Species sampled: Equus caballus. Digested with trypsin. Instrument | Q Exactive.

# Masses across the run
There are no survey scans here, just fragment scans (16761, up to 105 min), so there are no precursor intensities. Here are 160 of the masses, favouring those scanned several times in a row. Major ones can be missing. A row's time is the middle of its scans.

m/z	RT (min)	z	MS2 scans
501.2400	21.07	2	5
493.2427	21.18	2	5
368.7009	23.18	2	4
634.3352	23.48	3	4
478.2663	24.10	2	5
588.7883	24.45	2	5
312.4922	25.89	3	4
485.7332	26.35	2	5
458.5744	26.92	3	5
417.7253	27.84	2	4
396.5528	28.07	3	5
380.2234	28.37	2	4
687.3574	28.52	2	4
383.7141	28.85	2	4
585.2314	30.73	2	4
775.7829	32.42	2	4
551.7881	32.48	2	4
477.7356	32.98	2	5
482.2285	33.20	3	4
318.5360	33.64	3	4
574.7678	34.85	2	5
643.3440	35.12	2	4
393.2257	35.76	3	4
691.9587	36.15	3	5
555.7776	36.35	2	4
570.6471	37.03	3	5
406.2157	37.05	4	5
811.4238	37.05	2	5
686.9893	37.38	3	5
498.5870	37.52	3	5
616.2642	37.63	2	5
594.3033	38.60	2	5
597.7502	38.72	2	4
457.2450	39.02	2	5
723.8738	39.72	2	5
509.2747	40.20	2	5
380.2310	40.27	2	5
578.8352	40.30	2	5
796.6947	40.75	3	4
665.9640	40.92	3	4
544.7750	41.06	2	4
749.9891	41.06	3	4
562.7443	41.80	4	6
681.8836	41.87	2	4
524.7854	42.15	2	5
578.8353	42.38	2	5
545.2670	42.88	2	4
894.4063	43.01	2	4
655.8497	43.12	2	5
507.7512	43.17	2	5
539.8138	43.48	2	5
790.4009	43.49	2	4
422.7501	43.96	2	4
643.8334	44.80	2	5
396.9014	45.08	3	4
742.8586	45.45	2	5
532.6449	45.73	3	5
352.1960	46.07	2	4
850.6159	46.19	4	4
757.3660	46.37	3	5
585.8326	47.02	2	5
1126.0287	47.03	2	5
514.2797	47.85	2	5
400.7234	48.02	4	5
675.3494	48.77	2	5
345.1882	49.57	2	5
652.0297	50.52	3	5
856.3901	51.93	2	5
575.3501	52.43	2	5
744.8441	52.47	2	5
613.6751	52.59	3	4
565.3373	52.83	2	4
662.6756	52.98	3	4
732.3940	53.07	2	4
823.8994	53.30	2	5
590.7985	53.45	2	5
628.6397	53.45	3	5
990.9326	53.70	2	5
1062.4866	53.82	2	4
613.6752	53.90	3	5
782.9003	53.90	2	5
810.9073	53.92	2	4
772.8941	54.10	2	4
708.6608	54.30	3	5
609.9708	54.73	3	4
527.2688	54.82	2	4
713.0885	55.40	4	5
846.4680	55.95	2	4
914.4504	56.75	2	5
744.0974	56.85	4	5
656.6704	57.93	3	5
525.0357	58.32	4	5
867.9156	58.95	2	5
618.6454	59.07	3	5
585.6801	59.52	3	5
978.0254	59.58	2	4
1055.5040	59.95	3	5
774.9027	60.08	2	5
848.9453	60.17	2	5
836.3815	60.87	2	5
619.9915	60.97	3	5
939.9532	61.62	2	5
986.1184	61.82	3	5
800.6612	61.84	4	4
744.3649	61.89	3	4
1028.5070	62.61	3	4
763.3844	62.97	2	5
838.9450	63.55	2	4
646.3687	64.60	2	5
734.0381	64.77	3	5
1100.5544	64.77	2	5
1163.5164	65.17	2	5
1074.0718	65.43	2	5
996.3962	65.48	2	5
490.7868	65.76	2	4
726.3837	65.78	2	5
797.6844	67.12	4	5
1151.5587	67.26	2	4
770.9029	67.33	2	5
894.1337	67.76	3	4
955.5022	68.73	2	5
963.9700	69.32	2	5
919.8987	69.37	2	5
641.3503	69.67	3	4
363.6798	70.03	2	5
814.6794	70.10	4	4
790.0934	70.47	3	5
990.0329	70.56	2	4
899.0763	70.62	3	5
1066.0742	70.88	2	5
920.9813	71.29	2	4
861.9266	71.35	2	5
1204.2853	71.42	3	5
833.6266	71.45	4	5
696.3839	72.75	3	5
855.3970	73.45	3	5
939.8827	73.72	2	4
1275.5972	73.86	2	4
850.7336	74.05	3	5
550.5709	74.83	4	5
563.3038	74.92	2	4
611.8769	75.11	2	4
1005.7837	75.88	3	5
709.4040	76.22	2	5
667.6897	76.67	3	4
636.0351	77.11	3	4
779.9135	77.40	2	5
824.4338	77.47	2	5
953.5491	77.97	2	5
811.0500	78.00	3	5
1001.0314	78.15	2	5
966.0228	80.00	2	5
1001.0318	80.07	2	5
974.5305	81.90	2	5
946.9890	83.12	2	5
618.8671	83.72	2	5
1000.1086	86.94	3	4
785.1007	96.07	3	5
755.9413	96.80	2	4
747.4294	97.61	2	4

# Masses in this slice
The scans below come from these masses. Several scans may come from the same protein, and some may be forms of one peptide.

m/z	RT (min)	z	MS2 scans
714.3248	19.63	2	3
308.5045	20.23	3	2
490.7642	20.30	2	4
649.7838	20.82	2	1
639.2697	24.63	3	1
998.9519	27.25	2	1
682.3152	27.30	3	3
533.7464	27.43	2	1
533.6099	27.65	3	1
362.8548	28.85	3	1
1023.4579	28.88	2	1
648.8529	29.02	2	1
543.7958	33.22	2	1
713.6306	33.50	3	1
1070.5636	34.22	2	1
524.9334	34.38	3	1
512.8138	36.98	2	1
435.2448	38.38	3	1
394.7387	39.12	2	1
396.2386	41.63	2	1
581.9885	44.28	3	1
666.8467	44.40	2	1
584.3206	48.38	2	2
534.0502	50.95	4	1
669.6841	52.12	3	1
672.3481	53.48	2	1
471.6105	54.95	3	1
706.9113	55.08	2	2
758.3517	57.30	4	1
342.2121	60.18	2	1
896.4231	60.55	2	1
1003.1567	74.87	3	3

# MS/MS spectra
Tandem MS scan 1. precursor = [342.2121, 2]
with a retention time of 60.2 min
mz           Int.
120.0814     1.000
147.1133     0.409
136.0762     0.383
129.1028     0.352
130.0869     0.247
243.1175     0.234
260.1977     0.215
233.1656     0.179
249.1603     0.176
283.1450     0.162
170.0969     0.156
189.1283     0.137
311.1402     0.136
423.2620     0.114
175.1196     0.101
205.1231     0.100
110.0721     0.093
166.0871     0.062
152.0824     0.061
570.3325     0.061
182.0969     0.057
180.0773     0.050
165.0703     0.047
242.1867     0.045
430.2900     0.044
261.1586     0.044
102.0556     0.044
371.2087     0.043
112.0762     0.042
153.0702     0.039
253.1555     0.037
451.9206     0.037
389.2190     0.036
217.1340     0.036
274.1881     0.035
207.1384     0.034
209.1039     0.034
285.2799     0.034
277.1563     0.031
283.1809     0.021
ID: no confident match

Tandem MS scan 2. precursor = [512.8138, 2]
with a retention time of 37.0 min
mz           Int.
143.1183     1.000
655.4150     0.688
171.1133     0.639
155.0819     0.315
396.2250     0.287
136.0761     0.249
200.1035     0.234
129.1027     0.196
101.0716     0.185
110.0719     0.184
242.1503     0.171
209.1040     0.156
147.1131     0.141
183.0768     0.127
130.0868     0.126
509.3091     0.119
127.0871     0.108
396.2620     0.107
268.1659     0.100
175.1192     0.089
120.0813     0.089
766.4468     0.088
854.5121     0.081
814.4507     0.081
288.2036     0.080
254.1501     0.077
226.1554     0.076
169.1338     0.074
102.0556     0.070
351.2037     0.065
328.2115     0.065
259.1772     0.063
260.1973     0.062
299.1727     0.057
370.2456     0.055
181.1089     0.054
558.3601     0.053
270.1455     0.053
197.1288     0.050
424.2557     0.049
ID: AVAQPGLQLK
Estimated confidence: 99%
Alternatives: -
Annotation:
143.12 a2+
655.42 y6+
171.11 b2+
155.08 int. PG
396.23 int. VAQP
200.10 int. AQ
129.10 y1-H2O+
101.07 immonium Q
242.15 b3+
147.11 y1+
130.09 y1-NH3+
509.31 int. PGLQL
127.09 int. PG-CO
268.17 int. PGL
766.45 y7-NH3+
854.51 y8+
328.21 y6++
260.20 y2+
299.17 int. VAQ
370.25 y3-H2O+
558.36 y5+

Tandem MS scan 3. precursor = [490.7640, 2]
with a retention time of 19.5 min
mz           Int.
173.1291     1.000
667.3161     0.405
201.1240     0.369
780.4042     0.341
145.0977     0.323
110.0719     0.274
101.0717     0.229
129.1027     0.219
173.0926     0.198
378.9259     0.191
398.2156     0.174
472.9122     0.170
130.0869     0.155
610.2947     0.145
ID: TVIGPDGH(+57.02)K
Estimated confidence: 70%
Alternatives: something unlisted 30%
Annotation:
173.13 a2+
667.32 y6+
201.12 b2+
780.40 y7+
110.07 immonium H
129.10 y1-H2O+
398.22 y3+
130.09 y1-NH3+
610.29 y5+

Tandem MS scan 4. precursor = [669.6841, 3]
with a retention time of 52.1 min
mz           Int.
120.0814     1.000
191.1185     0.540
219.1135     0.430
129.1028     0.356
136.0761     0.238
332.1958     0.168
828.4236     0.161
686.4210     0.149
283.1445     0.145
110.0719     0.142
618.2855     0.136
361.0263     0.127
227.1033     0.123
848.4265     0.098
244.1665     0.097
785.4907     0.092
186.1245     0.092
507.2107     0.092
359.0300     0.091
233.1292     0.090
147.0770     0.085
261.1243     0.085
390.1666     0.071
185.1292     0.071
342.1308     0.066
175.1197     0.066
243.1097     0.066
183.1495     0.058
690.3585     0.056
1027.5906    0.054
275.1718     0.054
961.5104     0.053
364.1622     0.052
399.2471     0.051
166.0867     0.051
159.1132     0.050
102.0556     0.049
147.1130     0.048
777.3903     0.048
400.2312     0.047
ID: AFLASPEHVNLPINGN(+0.98)GKQ
Estimated confidence: 45%
Alternatives: AFLASPEHVNLPIN(+0.98)GNGKQ 20%; something unlisted 35%
Annotation for the leading candidate:
120.08 immonium F
191.12 a2+
219.11 b2+
332.20 b3+
828.42 y8+
110.07 immonium H
618.29 y6+
227.10 int. PE
186.12 int. GK
147.08 y1+
185.13 int. LA
690.36 int. PEHVNL
275.17 y2+
364.16 int. PEH
102.06 immonium E

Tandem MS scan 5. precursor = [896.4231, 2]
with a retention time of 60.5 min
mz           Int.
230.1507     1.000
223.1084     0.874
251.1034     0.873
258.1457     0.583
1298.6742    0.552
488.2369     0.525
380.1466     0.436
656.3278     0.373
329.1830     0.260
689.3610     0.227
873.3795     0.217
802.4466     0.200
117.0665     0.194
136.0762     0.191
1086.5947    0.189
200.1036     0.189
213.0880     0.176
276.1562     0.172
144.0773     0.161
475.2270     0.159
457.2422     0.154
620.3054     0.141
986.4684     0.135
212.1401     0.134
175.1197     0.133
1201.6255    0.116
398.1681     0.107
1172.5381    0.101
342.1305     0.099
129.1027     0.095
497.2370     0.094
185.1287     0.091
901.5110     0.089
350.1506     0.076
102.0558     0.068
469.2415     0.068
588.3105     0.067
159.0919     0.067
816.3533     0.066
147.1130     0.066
ID: (+57.02)-SIAQYWLGC(+57.02)PAPDEK
Estimated confidence: 70%
Alternatives: something unlisted 30%
Annotation:
230.15 a2+
258.15 b2+
488.24 y4+
656.33 y6+
329.18 b3+
873.38 y8+
117.07 a1+
136.08 immonium Y
200.10 int. AQ
213.09 int. PD
276.16 y2+
457.24 b4+
620.31 b5+
986.47 y9+
1172.54 y10+
342.13 int. PDE
129.10 y1-H2O+
185.13 int. IA
350.15 int. YW
102.06 immonium E
159.09 immonium W
816.35 y7+
147.11 y1+

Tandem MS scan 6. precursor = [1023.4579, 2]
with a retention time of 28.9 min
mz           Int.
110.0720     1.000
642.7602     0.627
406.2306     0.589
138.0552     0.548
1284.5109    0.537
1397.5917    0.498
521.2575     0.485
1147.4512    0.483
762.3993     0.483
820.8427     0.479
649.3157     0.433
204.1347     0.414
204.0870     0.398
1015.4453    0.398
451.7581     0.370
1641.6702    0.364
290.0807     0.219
ID: C(+57.02)Q(+0.98)EPC(+57.02)RDTVHIQDTTGK
Estimated confidence: 90%
Alternatives: -
Annotation:
110.07 immonium H
642.76 b10++
406.23 y4+
1284.51 b10+
1397.59 b11+
521.26 y5+
1147.45 b9+
762.40 y7+
820.84 b13++
649.32 y6+
204.13 y2+
290.08 b2+

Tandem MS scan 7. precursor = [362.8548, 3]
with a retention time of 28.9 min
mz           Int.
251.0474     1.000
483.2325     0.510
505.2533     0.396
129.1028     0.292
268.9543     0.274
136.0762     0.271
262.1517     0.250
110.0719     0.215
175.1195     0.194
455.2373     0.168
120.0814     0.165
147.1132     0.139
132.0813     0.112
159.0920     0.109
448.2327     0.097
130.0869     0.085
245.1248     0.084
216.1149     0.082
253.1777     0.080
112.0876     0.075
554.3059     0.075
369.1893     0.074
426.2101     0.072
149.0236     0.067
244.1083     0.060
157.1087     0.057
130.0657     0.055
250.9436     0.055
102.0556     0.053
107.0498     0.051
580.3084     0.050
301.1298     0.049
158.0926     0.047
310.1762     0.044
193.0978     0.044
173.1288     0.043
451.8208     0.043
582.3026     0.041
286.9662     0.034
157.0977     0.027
ID: RPDGGVGWSR
Estimated confidence: 99%
Alternatives: -
Annotation:
483.23 b5+
505.25 y4+
262.15 y2+
175.12 y1+
455.24 a5+
159.09 immonium W
448.23 y3+
245.12 y2-NH3+
112.09 immonium R-NH3
554.31 a6+
369.19 b3+
426.21 b4+
157.11 y1-H2O+
158.09 y1-NH3+
582.30 b6+

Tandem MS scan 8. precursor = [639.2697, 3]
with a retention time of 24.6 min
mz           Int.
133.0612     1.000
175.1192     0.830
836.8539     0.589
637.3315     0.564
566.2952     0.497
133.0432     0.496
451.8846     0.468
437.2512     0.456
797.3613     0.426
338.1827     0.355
ID: DQDNDRSSSNC(+57.02)AEVYR
Estimated confidence: 90%
Alternatives: -
Annotation:
175.12 y1+
836.85 y14++
637.33 y5+
566.30 y4+
133.04 immonium C(cam)
437.25 y3+
797.36 y6+
338.18 y2+

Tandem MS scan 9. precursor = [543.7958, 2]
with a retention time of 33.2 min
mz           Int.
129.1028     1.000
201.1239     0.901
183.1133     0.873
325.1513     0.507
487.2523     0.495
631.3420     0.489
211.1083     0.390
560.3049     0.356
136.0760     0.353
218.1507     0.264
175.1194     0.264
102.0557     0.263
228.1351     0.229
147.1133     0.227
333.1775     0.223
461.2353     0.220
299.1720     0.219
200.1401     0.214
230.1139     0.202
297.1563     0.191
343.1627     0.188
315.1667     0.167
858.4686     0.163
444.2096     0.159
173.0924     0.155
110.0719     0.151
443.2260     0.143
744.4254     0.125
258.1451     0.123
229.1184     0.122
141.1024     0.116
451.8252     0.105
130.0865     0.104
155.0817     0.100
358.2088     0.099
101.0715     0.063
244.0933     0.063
ID: EVNLAVQDAK
Estimated confidence: 99%
Alternatives: -
Annotation:
129.10 y1-H2O+
201.12 a2+
325.15 b3-H2O+
631.34 y6+
211.11 b2-H2O+
560.30 y5+
218.15 y2+
102.06 a1+
228.14 int. NL
147.11 y1+
333.18 y3+
461.24 y4+
299.17 int. NLA
200.14 y2-H2O+
343.16 b3+
315.17 a3+
858.47 y8+
444.21 y4-NH3+
443.23 y4-H2O+
744.43 y7+
229.12 b2+
130.09 y1-NH3+
101.07 immonium Q
244.09 int. QD

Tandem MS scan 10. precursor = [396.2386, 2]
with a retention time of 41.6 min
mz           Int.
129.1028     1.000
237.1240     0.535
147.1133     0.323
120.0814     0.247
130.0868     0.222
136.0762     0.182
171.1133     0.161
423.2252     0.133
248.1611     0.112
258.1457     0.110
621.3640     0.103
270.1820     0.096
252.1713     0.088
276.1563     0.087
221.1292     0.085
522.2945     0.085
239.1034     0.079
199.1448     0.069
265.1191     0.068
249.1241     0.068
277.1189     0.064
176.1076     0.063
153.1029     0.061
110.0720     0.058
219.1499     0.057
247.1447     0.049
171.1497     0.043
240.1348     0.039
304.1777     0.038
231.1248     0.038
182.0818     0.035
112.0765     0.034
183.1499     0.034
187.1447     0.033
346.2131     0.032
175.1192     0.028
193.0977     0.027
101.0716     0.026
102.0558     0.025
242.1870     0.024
ID: LGVVFEK
Estimated confidence: 99%
Alternatives: -
Annotation:
129.10 y1-H2O+
147.11 y1+
120.08 immonium F
130.09 y1-NH3+
171.11 b2+
423.23 y3+
258.15 y2-H2O+
621.36 y5+
270.18 b3+
252.17 b3-H2O+
276.16 y2+
522.29 y4+
153.10 b2-H2O+
346.21 int. VVF
102.06 immonium E
242.19 a3+

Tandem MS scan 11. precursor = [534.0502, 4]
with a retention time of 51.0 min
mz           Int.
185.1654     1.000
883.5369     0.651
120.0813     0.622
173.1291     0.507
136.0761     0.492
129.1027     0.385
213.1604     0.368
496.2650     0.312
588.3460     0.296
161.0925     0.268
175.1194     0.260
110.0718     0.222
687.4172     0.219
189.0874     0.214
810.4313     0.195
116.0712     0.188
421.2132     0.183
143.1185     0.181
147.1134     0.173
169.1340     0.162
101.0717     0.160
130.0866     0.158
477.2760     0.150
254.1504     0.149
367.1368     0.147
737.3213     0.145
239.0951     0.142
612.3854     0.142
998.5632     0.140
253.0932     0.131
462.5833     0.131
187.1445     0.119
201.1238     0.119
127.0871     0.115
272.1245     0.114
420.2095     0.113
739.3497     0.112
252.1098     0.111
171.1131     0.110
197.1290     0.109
ID: LVTSIGDVVNHDPVVGDRLK
Estimated confidence: 90%
Alternatives: -
Annotation:
185.17 a2+
883.54 y8+
129.10 y1-H2O+
213.16 b2+
588.35 y5+
110.07 immonium H
687.42 y6+
810.43 y15++
147.11 y1+
130.09 y1-NH3+
367.14 int. NHD
998.56 b10+
272.12 int. GDV

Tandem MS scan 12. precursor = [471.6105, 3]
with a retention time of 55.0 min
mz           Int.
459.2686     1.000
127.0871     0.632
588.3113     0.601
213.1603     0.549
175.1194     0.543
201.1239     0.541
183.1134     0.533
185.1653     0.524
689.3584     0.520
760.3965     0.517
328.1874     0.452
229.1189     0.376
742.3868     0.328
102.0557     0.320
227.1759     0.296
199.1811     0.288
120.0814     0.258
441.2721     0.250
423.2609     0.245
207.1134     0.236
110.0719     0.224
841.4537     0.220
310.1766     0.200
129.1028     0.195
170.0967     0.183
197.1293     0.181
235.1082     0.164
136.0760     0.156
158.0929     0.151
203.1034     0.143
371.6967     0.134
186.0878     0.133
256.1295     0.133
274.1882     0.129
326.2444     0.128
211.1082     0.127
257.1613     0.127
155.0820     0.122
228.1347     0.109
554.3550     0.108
ID: EVVLLVATEGQVR
Estimated confidence: 99%
Alternatives: -
Annotation:
459.27 y4+
588.31 y5+
213.16 int. VL
175.12 y1+
201.12 a2+
185.17 int. VL-CO
689.36 y6+
760.40 y7+
328.19 b3+
229.12 b2+
742.39 y7-H2O+
102.06 a1+
227.18 int. LL
199.18 int. LL-CO
441.27 b4+
423.26 b4-H2O+
841.45 y8-H2O+
310.18 b3-H2O+
158.09 y1-NH3+
371.70 y7-H2O++
186.09 int. GQ
274.19 y2+
326.24 int. VLL
211.11 b2-H2O+
257.16 y2-NH3+
228.13 int. QV
554.36 b5+

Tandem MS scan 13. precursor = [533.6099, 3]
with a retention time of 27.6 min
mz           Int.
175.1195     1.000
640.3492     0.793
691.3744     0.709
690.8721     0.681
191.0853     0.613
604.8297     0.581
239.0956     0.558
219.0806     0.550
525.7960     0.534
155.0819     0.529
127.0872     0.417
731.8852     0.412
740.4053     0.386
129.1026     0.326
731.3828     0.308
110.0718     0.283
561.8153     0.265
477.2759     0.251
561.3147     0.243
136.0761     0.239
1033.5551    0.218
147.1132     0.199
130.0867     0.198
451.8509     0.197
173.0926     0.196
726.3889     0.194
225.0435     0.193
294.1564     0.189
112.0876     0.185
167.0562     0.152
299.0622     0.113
ID: M(+15.99)ATASAPGRPGPNSLR
Estimated confidence: 99%
Alternatives: -
Annotation:
175.12 y1+
640.35 y13++
691.37 y14++ M+1
690.87 y14++
191.09 a2+
604.83 y12++
219.08 b2+
525.80 y10++
155.08 b2-CH4SO+
740.41 y7+
561.82 y11++ M+1
561.31 y11++
1033.56 y10-NH3+
173.09 int. AT
726.39 y15++
112.09 immonium R-NH3

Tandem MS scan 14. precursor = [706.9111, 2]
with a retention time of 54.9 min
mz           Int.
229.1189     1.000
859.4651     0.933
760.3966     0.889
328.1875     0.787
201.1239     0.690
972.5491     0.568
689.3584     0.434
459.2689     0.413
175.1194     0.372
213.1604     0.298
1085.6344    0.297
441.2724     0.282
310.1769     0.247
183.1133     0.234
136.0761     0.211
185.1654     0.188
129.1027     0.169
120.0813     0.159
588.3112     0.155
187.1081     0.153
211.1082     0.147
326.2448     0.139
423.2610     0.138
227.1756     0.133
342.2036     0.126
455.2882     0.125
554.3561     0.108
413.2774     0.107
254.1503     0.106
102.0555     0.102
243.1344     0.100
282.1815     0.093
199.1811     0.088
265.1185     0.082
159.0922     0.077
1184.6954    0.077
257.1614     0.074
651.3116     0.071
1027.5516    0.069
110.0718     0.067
Same neutral mass as scan 12, in a different charge state and at about the same time. Recurring here: that scan's b3+, b4+, b5+, y1+, y4+, y5+, y6+ and y7+.
ID: EVVLLVATEGQVR
Estimated confidence: 99%
Alternatives: -
Annotation:
229.12 b2+
859.47 y8+
760.40 y7+
328.19 b3+
201.12 a2+
972.55 y9+
689.36 y6+
459.27 y4+
175.12 y1+
213.16 int. VL
1085.63 y10+
441.27 b4+
310.18 b3-H2O+
185.17 int. VL-CO
588.31 y5+
211.11 b2-H2O+
326.24 int. VLL
423.26 b4-H2O+
227.18 int. LL
554.36 b5+
413.28 a4+
102.06 a1+
199.18 int. LL-CO
1184.70 y11+
257.16 y2-NH3+

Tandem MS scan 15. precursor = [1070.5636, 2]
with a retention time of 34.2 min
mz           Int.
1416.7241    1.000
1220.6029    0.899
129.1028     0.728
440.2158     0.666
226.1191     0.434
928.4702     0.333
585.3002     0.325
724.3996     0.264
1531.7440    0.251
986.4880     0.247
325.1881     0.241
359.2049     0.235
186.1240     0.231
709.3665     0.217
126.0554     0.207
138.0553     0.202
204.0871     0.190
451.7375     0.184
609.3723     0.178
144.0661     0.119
ID: VGKPQVDPVPHGTGSVPESPR
Estimated confidence: 90%
Alternatives: -
Annotation:
1416.72 y14+
1220.60 y12+
129.10 a2+
440.22 int. PQVD
226.12 int. PQ
928.47 y18++
585.30 y5+
724.40 b7+
1531.74 y15+
986.49 y10+
325.19 int. PQV
359.20 y3+
186.12 int. GK
609.37 b6+

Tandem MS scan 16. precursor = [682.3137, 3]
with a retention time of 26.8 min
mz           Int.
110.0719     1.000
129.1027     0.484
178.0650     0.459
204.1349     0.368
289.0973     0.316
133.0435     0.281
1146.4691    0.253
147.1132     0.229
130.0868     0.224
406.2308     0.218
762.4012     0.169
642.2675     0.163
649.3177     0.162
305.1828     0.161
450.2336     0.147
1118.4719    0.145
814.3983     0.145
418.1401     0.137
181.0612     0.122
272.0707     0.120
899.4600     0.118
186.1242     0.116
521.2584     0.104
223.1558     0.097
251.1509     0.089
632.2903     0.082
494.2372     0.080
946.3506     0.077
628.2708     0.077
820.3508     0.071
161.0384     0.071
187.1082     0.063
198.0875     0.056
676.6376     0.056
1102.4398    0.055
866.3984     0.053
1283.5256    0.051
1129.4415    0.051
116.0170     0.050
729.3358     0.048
Compared with scan 6, the neutral mass is about 0.98 Da lighter. Shared peaks include scan 6's y2+, y4+, y5+, y6+ and y7+. Shifted by that mass, divided by the ion's charge: scan 6's b2+ to 289.10, b9+ to 1146.47, b10+ to 1283.53, b10++ to 642.27, b13++ to 820.35.
ID: C(+57.02)QEPC(+57.02)RDTVHIQDTTGK
Estimated confidence: 99%
Alternatives: -
Annotation:
110.07 immonium H
129.10 y1-H2O+
204.13 y2+
289.10 b2+
133.04 a1+
1146.47 b9+
147.11 y1+
130.09 y1-NH3+
406.23 y4+
762.40 y7+
642.27 b10++
649.32 y6+
305.18 y3+
450.23 y8++
1118.47 a9+
814.40 y14++
418.14 b3+
272.07 b2-NH3+
899.46 y8+
186.12 y2-H2O+
521.26 y5+
223.16 int. HI-CO
251.15 int. HI
632.29 y6-NH3+
494.24 int. HIQD
946.35 b7+
820.35 b13++
187.11 y2-NH3+
676.64 precursor-NH3+++
1283.53 b10+
1129.44 b9-NH3+
729.34 int. PC(+57.02)RDTV

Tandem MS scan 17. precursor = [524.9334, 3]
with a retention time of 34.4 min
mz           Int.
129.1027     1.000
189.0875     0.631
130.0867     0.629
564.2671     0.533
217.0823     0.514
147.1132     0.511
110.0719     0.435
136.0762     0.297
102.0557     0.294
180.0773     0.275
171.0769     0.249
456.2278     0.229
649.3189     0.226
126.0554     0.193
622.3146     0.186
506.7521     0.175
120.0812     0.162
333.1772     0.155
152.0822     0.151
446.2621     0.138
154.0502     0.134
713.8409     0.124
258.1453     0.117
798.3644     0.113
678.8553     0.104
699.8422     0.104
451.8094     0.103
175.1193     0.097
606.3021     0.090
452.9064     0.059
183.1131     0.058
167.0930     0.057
ID: SEIAH(+57.02)RFNDLGEK
Estimated confidence: 70%
Alternatives: something unlisted 30%
Annotation:
129.10 y1-H2O+
189.09 a2+
130.09 y1-NH3+
564.27 b9++
217.08 b2+
147.11 y1+
110.07 immonium H
102.06 immonium E
649.32 b11++
622.31 y10++
506.75 b8++
120.08 immonium F
333.18 y3+
446.26 y4+
713.84 b12++
258.15 y2-H2O+
678.86 y11++
452.91 y11+++
167.09 y3++

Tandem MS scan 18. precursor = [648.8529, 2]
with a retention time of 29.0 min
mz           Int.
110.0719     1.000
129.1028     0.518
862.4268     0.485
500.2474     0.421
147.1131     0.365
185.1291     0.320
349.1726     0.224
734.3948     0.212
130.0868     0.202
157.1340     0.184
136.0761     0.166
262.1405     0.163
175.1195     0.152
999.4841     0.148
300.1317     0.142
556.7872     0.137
ID: IALHGNQITSDK
Estimated confidence: 99%
Alternatives: -
Annotation:
110.07 immonium H
129.10 y1-H2O+
862.43 y8+
500.25 y9++
147.11 y1+
185.13 b2+
349.17 y3+
734.39 b7+
130.09 y1-NH3+
157.13 a2+
262.14 y2+
999.48 y9+
300.13 int. GNQ
556.79 y10++

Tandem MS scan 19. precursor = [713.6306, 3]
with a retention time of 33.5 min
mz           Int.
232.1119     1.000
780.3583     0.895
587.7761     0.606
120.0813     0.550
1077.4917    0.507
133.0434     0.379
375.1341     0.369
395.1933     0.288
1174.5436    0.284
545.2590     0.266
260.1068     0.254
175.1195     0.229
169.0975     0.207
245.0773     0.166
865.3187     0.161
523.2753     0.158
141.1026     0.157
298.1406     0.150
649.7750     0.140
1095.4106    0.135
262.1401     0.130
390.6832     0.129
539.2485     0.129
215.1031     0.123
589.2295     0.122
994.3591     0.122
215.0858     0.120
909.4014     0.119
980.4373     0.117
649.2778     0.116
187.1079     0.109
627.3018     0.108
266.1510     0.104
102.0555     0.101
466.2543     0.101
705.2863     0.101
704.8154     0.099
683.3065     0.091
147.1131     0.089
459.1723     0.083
ID: C(+57.02)VDVDEC(+57.02)SPPAEPC(+57.02)GPGHR
Estimated confidence: 99%
Alternatives: -
Annotation:
232.11 a2+
780.36 y7+
587.78 y11++
1077.49 y10+
133.04 a1+
375.13 b3+
395.19 int. PPAE
1174.54 y11+
260.11 b2+
175.12 y1+
169.10 int. PA
245.08 int. DE
523.28 y5+
141.10 int. PA-CO
298.14 int. PAE
262.14 y5++
390.68 y7++
539.25 y10++
215.10 int. VD
589.23 b5+
909.40 y8+
980.44 y9+
187.11 int. VD-CO
266.15 int. PPA
102.06 immonium E
466.25 y4+
683.31 y6+
459.17 int. DVDE

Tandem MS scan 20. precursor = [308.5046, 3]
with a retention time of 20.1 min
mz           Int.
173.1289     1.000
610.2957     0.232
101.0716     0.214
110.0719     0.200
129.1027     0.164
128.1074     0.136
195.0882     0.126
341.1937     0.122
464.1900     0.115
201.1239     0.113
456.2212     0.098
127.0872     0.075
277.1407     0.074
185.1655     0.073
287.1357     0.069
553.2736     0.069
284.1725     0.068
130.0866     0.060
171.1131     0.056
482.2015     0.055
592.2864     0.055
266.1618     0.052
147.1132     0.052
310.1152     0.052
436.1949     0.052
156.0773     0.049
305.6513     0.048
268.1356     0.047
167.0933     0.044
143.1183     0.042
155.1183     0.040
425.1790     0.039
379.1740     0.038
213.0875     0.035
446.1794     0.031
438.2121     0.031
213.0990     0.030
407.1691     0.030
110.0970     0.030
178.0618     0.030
ID: TVIGPDGHK
Estimated confidence: 99%
Alternatives: -
Annotation:
173.13 a2+
610.30 y6+
110.07 immonium H
129.10 y1-H2O+
195.09 int. GH
341.19 y3+
201.12 b2+
456.22 y4+
277.14 y5++
553.27 y5+
284.17 y2+
130.09 y1-NH3+
171.11 int. IG
592.29 y6-H2O+
266.16 y2-H2O+
147.11 y1+
310.12 int. DGH
305.65 y6++
268.14 y5-H2O++
167.09 int. GH-CO
143.12 int. IG-CO
213.09 int. PD
438.21 y4-H2O+
407.17 int. PDGH

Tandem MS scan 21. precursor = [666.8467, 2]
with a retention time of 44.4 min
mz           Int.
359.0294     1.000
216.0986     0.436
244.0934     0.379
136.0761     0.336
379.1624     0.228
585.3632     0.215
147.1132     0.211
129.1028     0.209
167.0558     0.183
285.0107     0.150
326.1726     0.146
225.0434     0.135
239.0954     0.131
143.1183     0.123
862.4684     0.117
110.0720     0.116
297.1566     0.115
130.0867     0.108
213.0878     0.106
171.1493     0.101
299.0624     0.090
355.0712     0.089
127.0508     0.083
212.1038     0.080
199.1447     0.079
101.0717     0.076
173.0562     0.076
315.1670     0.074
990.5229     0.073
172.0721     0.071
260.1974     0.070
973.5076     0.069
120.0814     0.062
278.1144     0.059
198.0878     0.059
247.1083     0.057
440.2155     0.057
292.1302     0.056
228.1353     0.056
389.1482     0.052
ID: GDAVQYNPDIIK
Estimated confidence: 99%
Alternatives: -
Annotation:
216.10 a3+
244.09 b3+
136.08 immonium Y
585.36 y5+
147.11 y1+
129.10 y1-H2O+
326.17 int. PDI
862.47 y7+
130.09 y1-NH3+
101.07 immonium Q
173.06 b2+
990.52 y8+
260.20 y2+
973.51 y8-NH3+
440.22 int. NPDI

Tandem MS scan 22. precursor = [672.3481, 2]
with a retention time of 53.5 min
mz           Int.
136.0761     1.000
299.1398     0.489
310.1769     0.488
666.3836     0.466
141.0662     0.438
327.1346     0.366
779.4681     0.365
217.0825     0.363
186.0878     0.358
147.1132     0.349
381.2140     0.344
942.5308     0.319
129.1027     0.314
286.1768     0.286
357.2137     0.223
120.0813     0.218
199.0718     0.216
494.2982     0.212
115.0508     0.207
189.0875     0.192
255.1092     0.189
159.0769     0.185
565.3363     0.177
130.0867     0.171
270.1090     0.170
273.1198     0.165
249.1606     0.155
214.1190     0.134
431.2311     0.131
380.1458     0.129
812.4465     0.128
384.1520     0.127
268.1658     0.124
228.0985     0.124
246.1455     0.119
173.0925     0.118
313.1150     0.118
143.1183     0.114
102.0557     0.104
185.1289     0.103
ID: GGASEYITALAYK
Estimated confidence: 99%
Alternatives: -
Annotation:
136.08 immonium Y
310.18 y2+
666.38 y6+
141.07 int. AS-H2O
779.47 y7+
217.08 int. SE
186.09 b3+
147.11 y1+
381.21 y3+
942.53 y8+
129.10 y1-H2O+
286.18 int. ITA
357.21 int. TALA
199.07 int. SE-H2O
494.30 y4+
115.05 b2+
189.09 int. SE-CO
255.11 b4-H2O+
159.08 int. AS
565.34 y5+
130.09 y1-NH3+
273.12 b4+
380.15 int. SEY
384.15 b5-H2O+
268.17 int. ITA-H2O
173.09 int. TA
102.06 immonium E
185.13 int. AL

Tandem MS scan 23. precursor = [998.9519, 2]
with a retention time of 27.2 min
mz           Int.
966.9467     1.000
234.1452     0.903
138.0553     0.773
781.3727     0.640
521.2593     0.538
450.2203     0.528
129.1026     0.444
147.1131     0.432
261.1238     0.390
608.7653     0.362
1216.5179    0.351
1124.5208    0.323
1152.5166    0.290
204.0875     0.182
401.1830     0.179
ID: M(+15.99)ATQHRDC(+57.02)SLPYASESK
Estimated confidence: 90%
Alternatives: -
Annotation:
966.95 precursor-CH4SO++
234.15 y2+
781.37 y7+
521.26 y5+
450.22 y4+
129.10 y1-H2O+
147.11 y1+
261.12 int. PY
608.77 b10++
1216.52 b10+
1152.52 b10-CH4SO+

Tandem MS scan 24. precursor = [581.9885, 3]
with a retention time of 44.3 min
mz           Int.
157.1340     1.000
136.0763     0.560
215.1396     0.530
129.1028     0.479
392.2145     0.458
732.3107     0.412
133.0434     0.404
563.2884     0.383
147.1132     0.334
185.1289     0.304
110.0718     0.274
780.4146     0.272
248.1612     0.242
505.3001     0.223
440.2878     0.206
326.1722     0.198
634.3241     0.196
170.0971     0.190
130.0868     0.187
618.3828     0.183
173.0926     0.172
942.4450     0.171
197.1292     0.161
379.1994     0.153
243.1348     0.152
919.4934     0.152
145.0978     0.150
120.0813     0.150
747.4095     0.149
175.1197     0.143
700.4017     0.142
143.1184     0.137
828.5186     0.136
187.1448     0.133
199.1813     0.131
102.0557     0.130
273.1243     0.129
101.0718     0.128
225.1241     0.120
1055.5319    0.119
ID: ALC(+57.02)ATRQDPLLIGSTK
Estimated confidence: 99%
Alternatives: -
Annotation:
157.13 a2+
129.10 y1-H2O+
392.21 y4+
133.04 immonium C(cam)
147.11 y1+
185.13 b2+
780.41 y14++
248.16 y2+
505.30 y5+
326.17 int. DPL
130.09 y1-NH3+
618.38 y6+
700.40 y13++
828.52 y8+
101.07 immonium Q

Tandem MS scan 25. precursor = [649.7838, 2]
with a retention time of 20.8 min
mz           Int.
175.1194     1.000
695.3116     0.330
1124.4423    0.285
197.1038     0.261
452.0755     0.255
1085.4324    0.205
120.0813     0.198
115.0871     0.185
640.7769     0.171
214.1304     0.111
ID: GRC(+57.02)TEGFNSDR
Estimated confidence: 90%
Alternatives: -
Annotation:
175.12 y1+
695.31 y6+
1124.44 b10+
197.10 b2-NH3+
1085.43 y9+
120.08 immonium F
640.78 precursor-H2O++
214.13 b2+

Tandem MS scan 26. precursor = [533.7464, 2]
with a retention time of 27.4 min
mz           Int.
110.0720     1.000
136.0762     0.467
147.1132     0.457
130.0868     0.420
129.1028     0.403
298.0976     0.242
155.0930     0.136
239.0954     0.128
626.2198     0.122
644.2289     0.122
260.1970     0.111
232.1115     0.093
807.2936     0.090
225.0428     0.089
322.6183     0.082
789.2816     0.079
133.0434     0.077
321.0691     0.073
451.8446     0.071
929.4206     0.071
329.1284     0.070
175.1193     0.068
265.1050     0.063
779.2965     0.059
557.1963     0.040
ID: HC(+57.02)C(+57.02)VSYLK
Estimated confidence: 99%
Alternatives: -
Annotation:
110.07 immonium H
136.08 immonium Y
147.11 y1+
130.09 y1-NH3+
129.10 y1-H2O+
298.10 b2+
626.22 b5-H2O+
644.23 b5+
260.20 y2+
807.29 b6+
322.62 b5++
789.28 b6-H2O+
133.04 immonium C(cam)
321.07 int. C(+57.02)C(+57.02)
929.42 y7+
779.30 a6+
557.20 b4+

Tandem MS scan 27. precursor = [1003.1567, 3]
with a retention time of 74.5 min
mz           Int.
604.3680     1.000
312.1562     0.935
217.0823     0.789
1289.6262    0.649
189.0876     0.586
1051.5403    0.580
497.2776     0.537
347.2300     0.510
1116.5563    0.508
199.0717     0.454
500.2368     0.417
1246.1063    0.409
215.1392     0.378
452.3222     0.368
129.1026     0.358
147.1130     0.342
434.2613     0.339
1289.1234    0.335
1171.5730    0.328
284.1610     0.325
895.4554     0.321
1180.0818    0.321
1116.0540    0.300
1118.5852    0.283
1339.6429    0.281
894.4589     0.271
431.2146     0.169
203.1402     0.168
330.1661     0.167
ID: DTLTSMQESQVAQQARDWVNDGLSSLK
Estimated confidence: 90%
Alternatives: -
Annotation:
604.37 y6+
312.16 b3-H2O+
217.08 b2+
1289.63 y23++ M+1
189.09 a2+
1051.54 y19++
347.23 y3+
1116.56 y20++ M+1
199.07 b2-H2O+
500.24 b5-H2O+
215.14 int. TL
129.10 y1-H2O+
147.11 y1+
434.26 y4+
1289.12 y23++
1171.57 y21-NH3++
1180.08 y21++
1116.05 y20++
1118.59 y10+
1339.64 y24++
894.46 y16++
431.21 b4+
330.17 b3+

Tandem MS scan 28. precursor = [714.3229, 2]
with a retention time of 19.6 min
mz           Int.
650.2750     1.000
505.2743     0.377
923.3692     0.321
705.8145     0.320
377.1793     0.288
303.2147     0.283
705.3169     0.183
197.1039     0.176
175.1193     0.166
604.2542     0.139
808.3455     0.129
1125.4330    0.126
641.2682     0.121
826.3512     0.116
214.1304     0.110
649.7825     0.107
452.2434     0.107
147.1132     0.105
ID: GRC(+57.02)TEGFN(+0.98)SDRK
Estimated confidence: 99%
Alternatives: -
Annotation:
505.27 y4+
923.37 b8+
705.81 precursor-NH3++
303.21 y2+
705.32 precursor-H2O++
197.10 b2-NH3+
604.25 b5+
808.35 b7+
1125.43 b10+
641.27 b11++
214.13 b2+
147.11 y1+

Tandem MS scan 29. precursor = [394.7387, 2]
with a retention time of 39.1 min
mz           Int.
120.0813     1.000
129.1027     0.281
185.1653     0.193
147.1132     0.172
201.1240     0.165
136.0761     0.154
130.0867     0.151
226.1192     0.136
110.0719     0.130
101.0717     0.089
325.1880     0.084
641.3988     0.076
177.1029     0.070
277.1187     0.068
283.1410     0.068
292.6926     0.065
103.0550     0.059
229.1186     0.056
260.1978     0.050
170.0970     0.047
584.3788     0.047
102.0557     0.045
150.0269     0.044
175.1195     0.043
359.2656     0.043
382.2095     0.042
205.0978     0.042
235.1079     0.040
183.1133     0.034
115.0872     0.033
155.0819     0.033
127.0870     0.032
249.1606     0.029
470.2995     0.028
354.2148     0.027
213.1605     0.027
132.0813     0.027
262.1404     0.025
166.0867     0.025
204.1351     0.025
ID: FGPQVLK
Estimated confidence: 98%
Alternatives: -
Annotation:
120.08 immonium F
129.10 y1-H2O+
185.17 int. VL-CO
147.11 y1+
130.09 y1-NH3+
226.12 int. PQ
101.07 immonium Q
325.19 int. PQV
641.40 y6+
177.10 a2+
283.14 int. GPQ
292.69 y5++
260.20 y2+
584.38 y5+
359.27 y3+
382.21 int. GPQV
205.10 b2+
155.08 int. GP
127.09 int. GP-CO
470.30 y4-NH3+
213.16 int. VL

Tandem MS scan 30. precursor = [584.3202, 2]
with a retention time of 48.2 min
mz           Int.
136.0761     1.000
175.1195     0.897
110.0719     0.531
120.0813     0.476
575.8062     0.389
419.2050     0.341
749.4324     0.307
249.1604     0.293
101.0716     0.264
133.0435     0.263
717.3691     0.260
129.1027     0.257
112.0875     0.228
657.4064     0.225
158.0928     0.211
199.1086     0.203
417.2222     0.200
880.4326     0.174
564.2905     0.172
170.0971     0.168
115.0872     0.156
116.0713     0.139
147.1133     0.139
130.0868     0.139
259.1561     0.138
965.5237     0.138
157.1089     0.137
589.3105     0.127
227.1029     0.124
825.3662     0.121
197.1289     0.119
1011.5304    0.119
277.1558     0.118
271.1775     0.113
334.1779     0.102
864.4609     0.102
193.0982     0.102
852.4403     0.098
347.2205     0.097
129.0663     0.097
ID: RFSLDFNLR
Estimated confidence: 85%
Alternatives: something unlisted 15%
Annotation:
175.12 y1+
120.08 immonium F
575.81 precursor-NH3++
112.09 immonium R-NH3
158.09 y1-NH3+
880.43 b7+
157.11 y1-H2O+
1011.53 y8+
271.18 y2-NH3+
864.46 y7+
852.44 a7+

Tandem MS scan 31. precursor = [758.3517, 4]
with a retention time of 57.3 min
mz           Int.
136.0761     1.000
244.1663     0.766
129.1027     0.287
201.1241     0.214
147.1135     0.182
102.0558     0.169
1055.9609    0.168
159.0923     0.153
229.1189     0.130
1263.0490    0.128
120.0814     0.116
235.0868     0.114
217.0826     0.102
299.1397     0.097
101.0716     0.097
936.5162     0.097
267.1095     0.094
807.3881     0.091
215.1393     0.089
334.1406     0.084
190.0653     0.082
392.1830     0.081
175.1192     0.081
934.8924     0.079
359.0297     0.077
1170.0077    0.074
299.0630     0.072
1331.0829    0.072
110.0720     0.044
ID: none found

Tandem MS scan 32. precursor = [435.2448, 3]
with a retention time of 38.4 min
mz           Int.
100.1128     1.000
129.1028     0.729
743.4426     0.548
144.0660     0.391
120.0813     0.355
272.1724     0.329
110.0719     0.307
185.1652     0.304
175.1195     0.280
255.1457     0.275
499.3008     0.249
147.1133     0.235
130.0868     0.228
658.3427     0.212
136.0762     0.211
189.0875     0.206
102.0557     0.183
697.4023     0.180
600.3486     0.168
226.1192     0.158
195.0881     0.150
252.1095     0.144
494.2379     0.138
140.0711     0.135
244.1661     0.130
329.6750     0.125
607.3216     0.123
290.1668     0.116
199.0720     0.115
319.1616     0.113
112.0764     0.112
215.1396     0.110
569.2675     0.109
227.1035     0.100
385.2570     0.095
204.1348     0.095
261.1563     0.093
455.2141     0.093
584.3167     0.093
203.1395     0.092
ID: LEGHGLPTNLPR
Estimated confidence: 99%
Alternatives: -
Annotation:
272.17 y2+
110.07 immonium H
175.12 y1+
255.15 y2-NH3+
499.30 y4+
102.06 immonium E
697.40 y6+
600.35 y5+
252.11 int. GHG
494.24 b5+
607.32 b6+
215.14 a2+
385.26 y3+

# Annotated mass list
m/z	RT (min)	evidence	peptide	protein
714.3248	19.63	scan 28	GRC(+57.02)TEGFN(+0.98)SDRK	VTN
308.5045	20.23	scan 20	TVIGPDGHK	FGA
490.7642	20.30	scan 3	TVIGPDGH(+57.02)K (uncertain)	FGA, if the peptide is right
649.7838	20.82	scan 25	GRC(+57.02)TEGFNSDR	VTN
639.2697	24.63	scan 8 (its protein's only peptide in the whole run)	DQDNDRSSSNC(+57.02)AEVYR	Fibrinogen C-terminal domain-containing protein (A0A3Q2GS38) (rests on one peptide)
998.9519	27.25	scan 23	M(+15.99)ATQHRDC(+57.02)SLPYASESK	FBLN1
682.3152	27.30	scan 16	C(+57.02)QEPC(+57.02)RDTVHIQDTTGK	FGG
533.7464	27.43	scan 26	HC(+57.02)C(+57.02)VSYLK	FBLN2
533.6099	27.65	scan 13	M(+15.99)ATASAPGRPGPNSLR	FBLN7
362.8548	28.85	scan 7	RPDGGVGWSR	CD248
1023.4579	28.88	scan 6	C(+57.02)Q(+0.98)EPC(+57.02)RDTVHIQDTTGK	FGG
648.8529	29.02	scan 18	IALHGNQITSDK	FMOD
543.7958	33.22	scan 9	EVNLAVQDAK	Aldehyde dehydrogenase 9 family member A1 (A0A9L0T384)
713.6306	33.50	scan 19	C(+57.02)VDVDEC(+57.02)SPPAEPC(+57.02)GPGHR	FBLN1
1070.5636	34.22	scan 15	VGKPQVDPVPHGTGSVPESPR	FGA
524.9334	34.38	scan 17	SEIAH(+57.02)RFNDLGEK (uncertain)	ALB, if the peptide is right
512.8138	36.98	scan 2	AVAQPGLQLK	THBS3
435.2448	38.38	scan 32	LEGHGLPTNLPR	EHD2
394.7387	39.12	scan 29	FGPQVLK	AFM
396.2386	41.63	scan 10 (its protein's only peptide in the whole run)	LGVVFEK	INPPL1 (rests on one peptide)
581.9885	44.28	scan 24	ALC(+57.02)ATRQDPLLIGSTK	FASN
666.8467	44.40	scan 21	GDAVQYNPDIIK	C8B
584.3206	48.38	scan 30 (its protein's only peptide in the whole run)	RFSLDFNLR	YY1 (rests on one peptide)
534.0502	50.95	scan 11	LVTSIGDVVNHDPVVGDRLK	PYGB
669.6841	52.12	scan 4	AFLASPEHVNLPINGN(+0.98)GKQ (only a guess)	Glutathione S-transferase (F6VSN2), if the peptide is right
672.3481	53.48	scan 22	GGASEYITALAYK	C8B
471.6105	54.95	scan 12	EVVLLVATEGQVR	ACAN
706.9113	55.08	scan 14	EVVLLVATEGQVR	ACAN
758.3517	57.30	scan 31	unassigned	-
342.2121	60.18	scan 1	unassigned	-
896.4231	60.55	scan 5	(+57.02)-SIAQYWLGC(+57.02)PAPDEK (uncertain)	VTN, if the peptide is right
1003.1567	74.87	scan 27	DTLTSMQESQVAQQARDWVNDGLSSLK	APOC3

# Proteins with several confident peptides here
- Scans 15 and 20: 2 peptides of Fibrinogen alpha chain (FGA, A0A3Q2HTG2). These scans cover residues 264-284 and 574-582 of its 733 residues. Scan 3 may belong here too.
- Scans 19 and 23: 2 peptides of Fibulin-1 (FBLN1, A0A3Q2GXX5). These scans cover residues 42-58 and 356-374 of its 705 residues.
- Scans 21 and 22: 2 peptides of Complement component C8 beta chain (C8B, A0A3Q2LBD1). These scans cover residues 429-441 and 453-464 of its 590 residues.
- Scans 25 and 28: 2 peptides of Vitronectin (VTN, F6V881). These scans cover residues 26-37 of its 485 residues. Scan 5 may belong here too.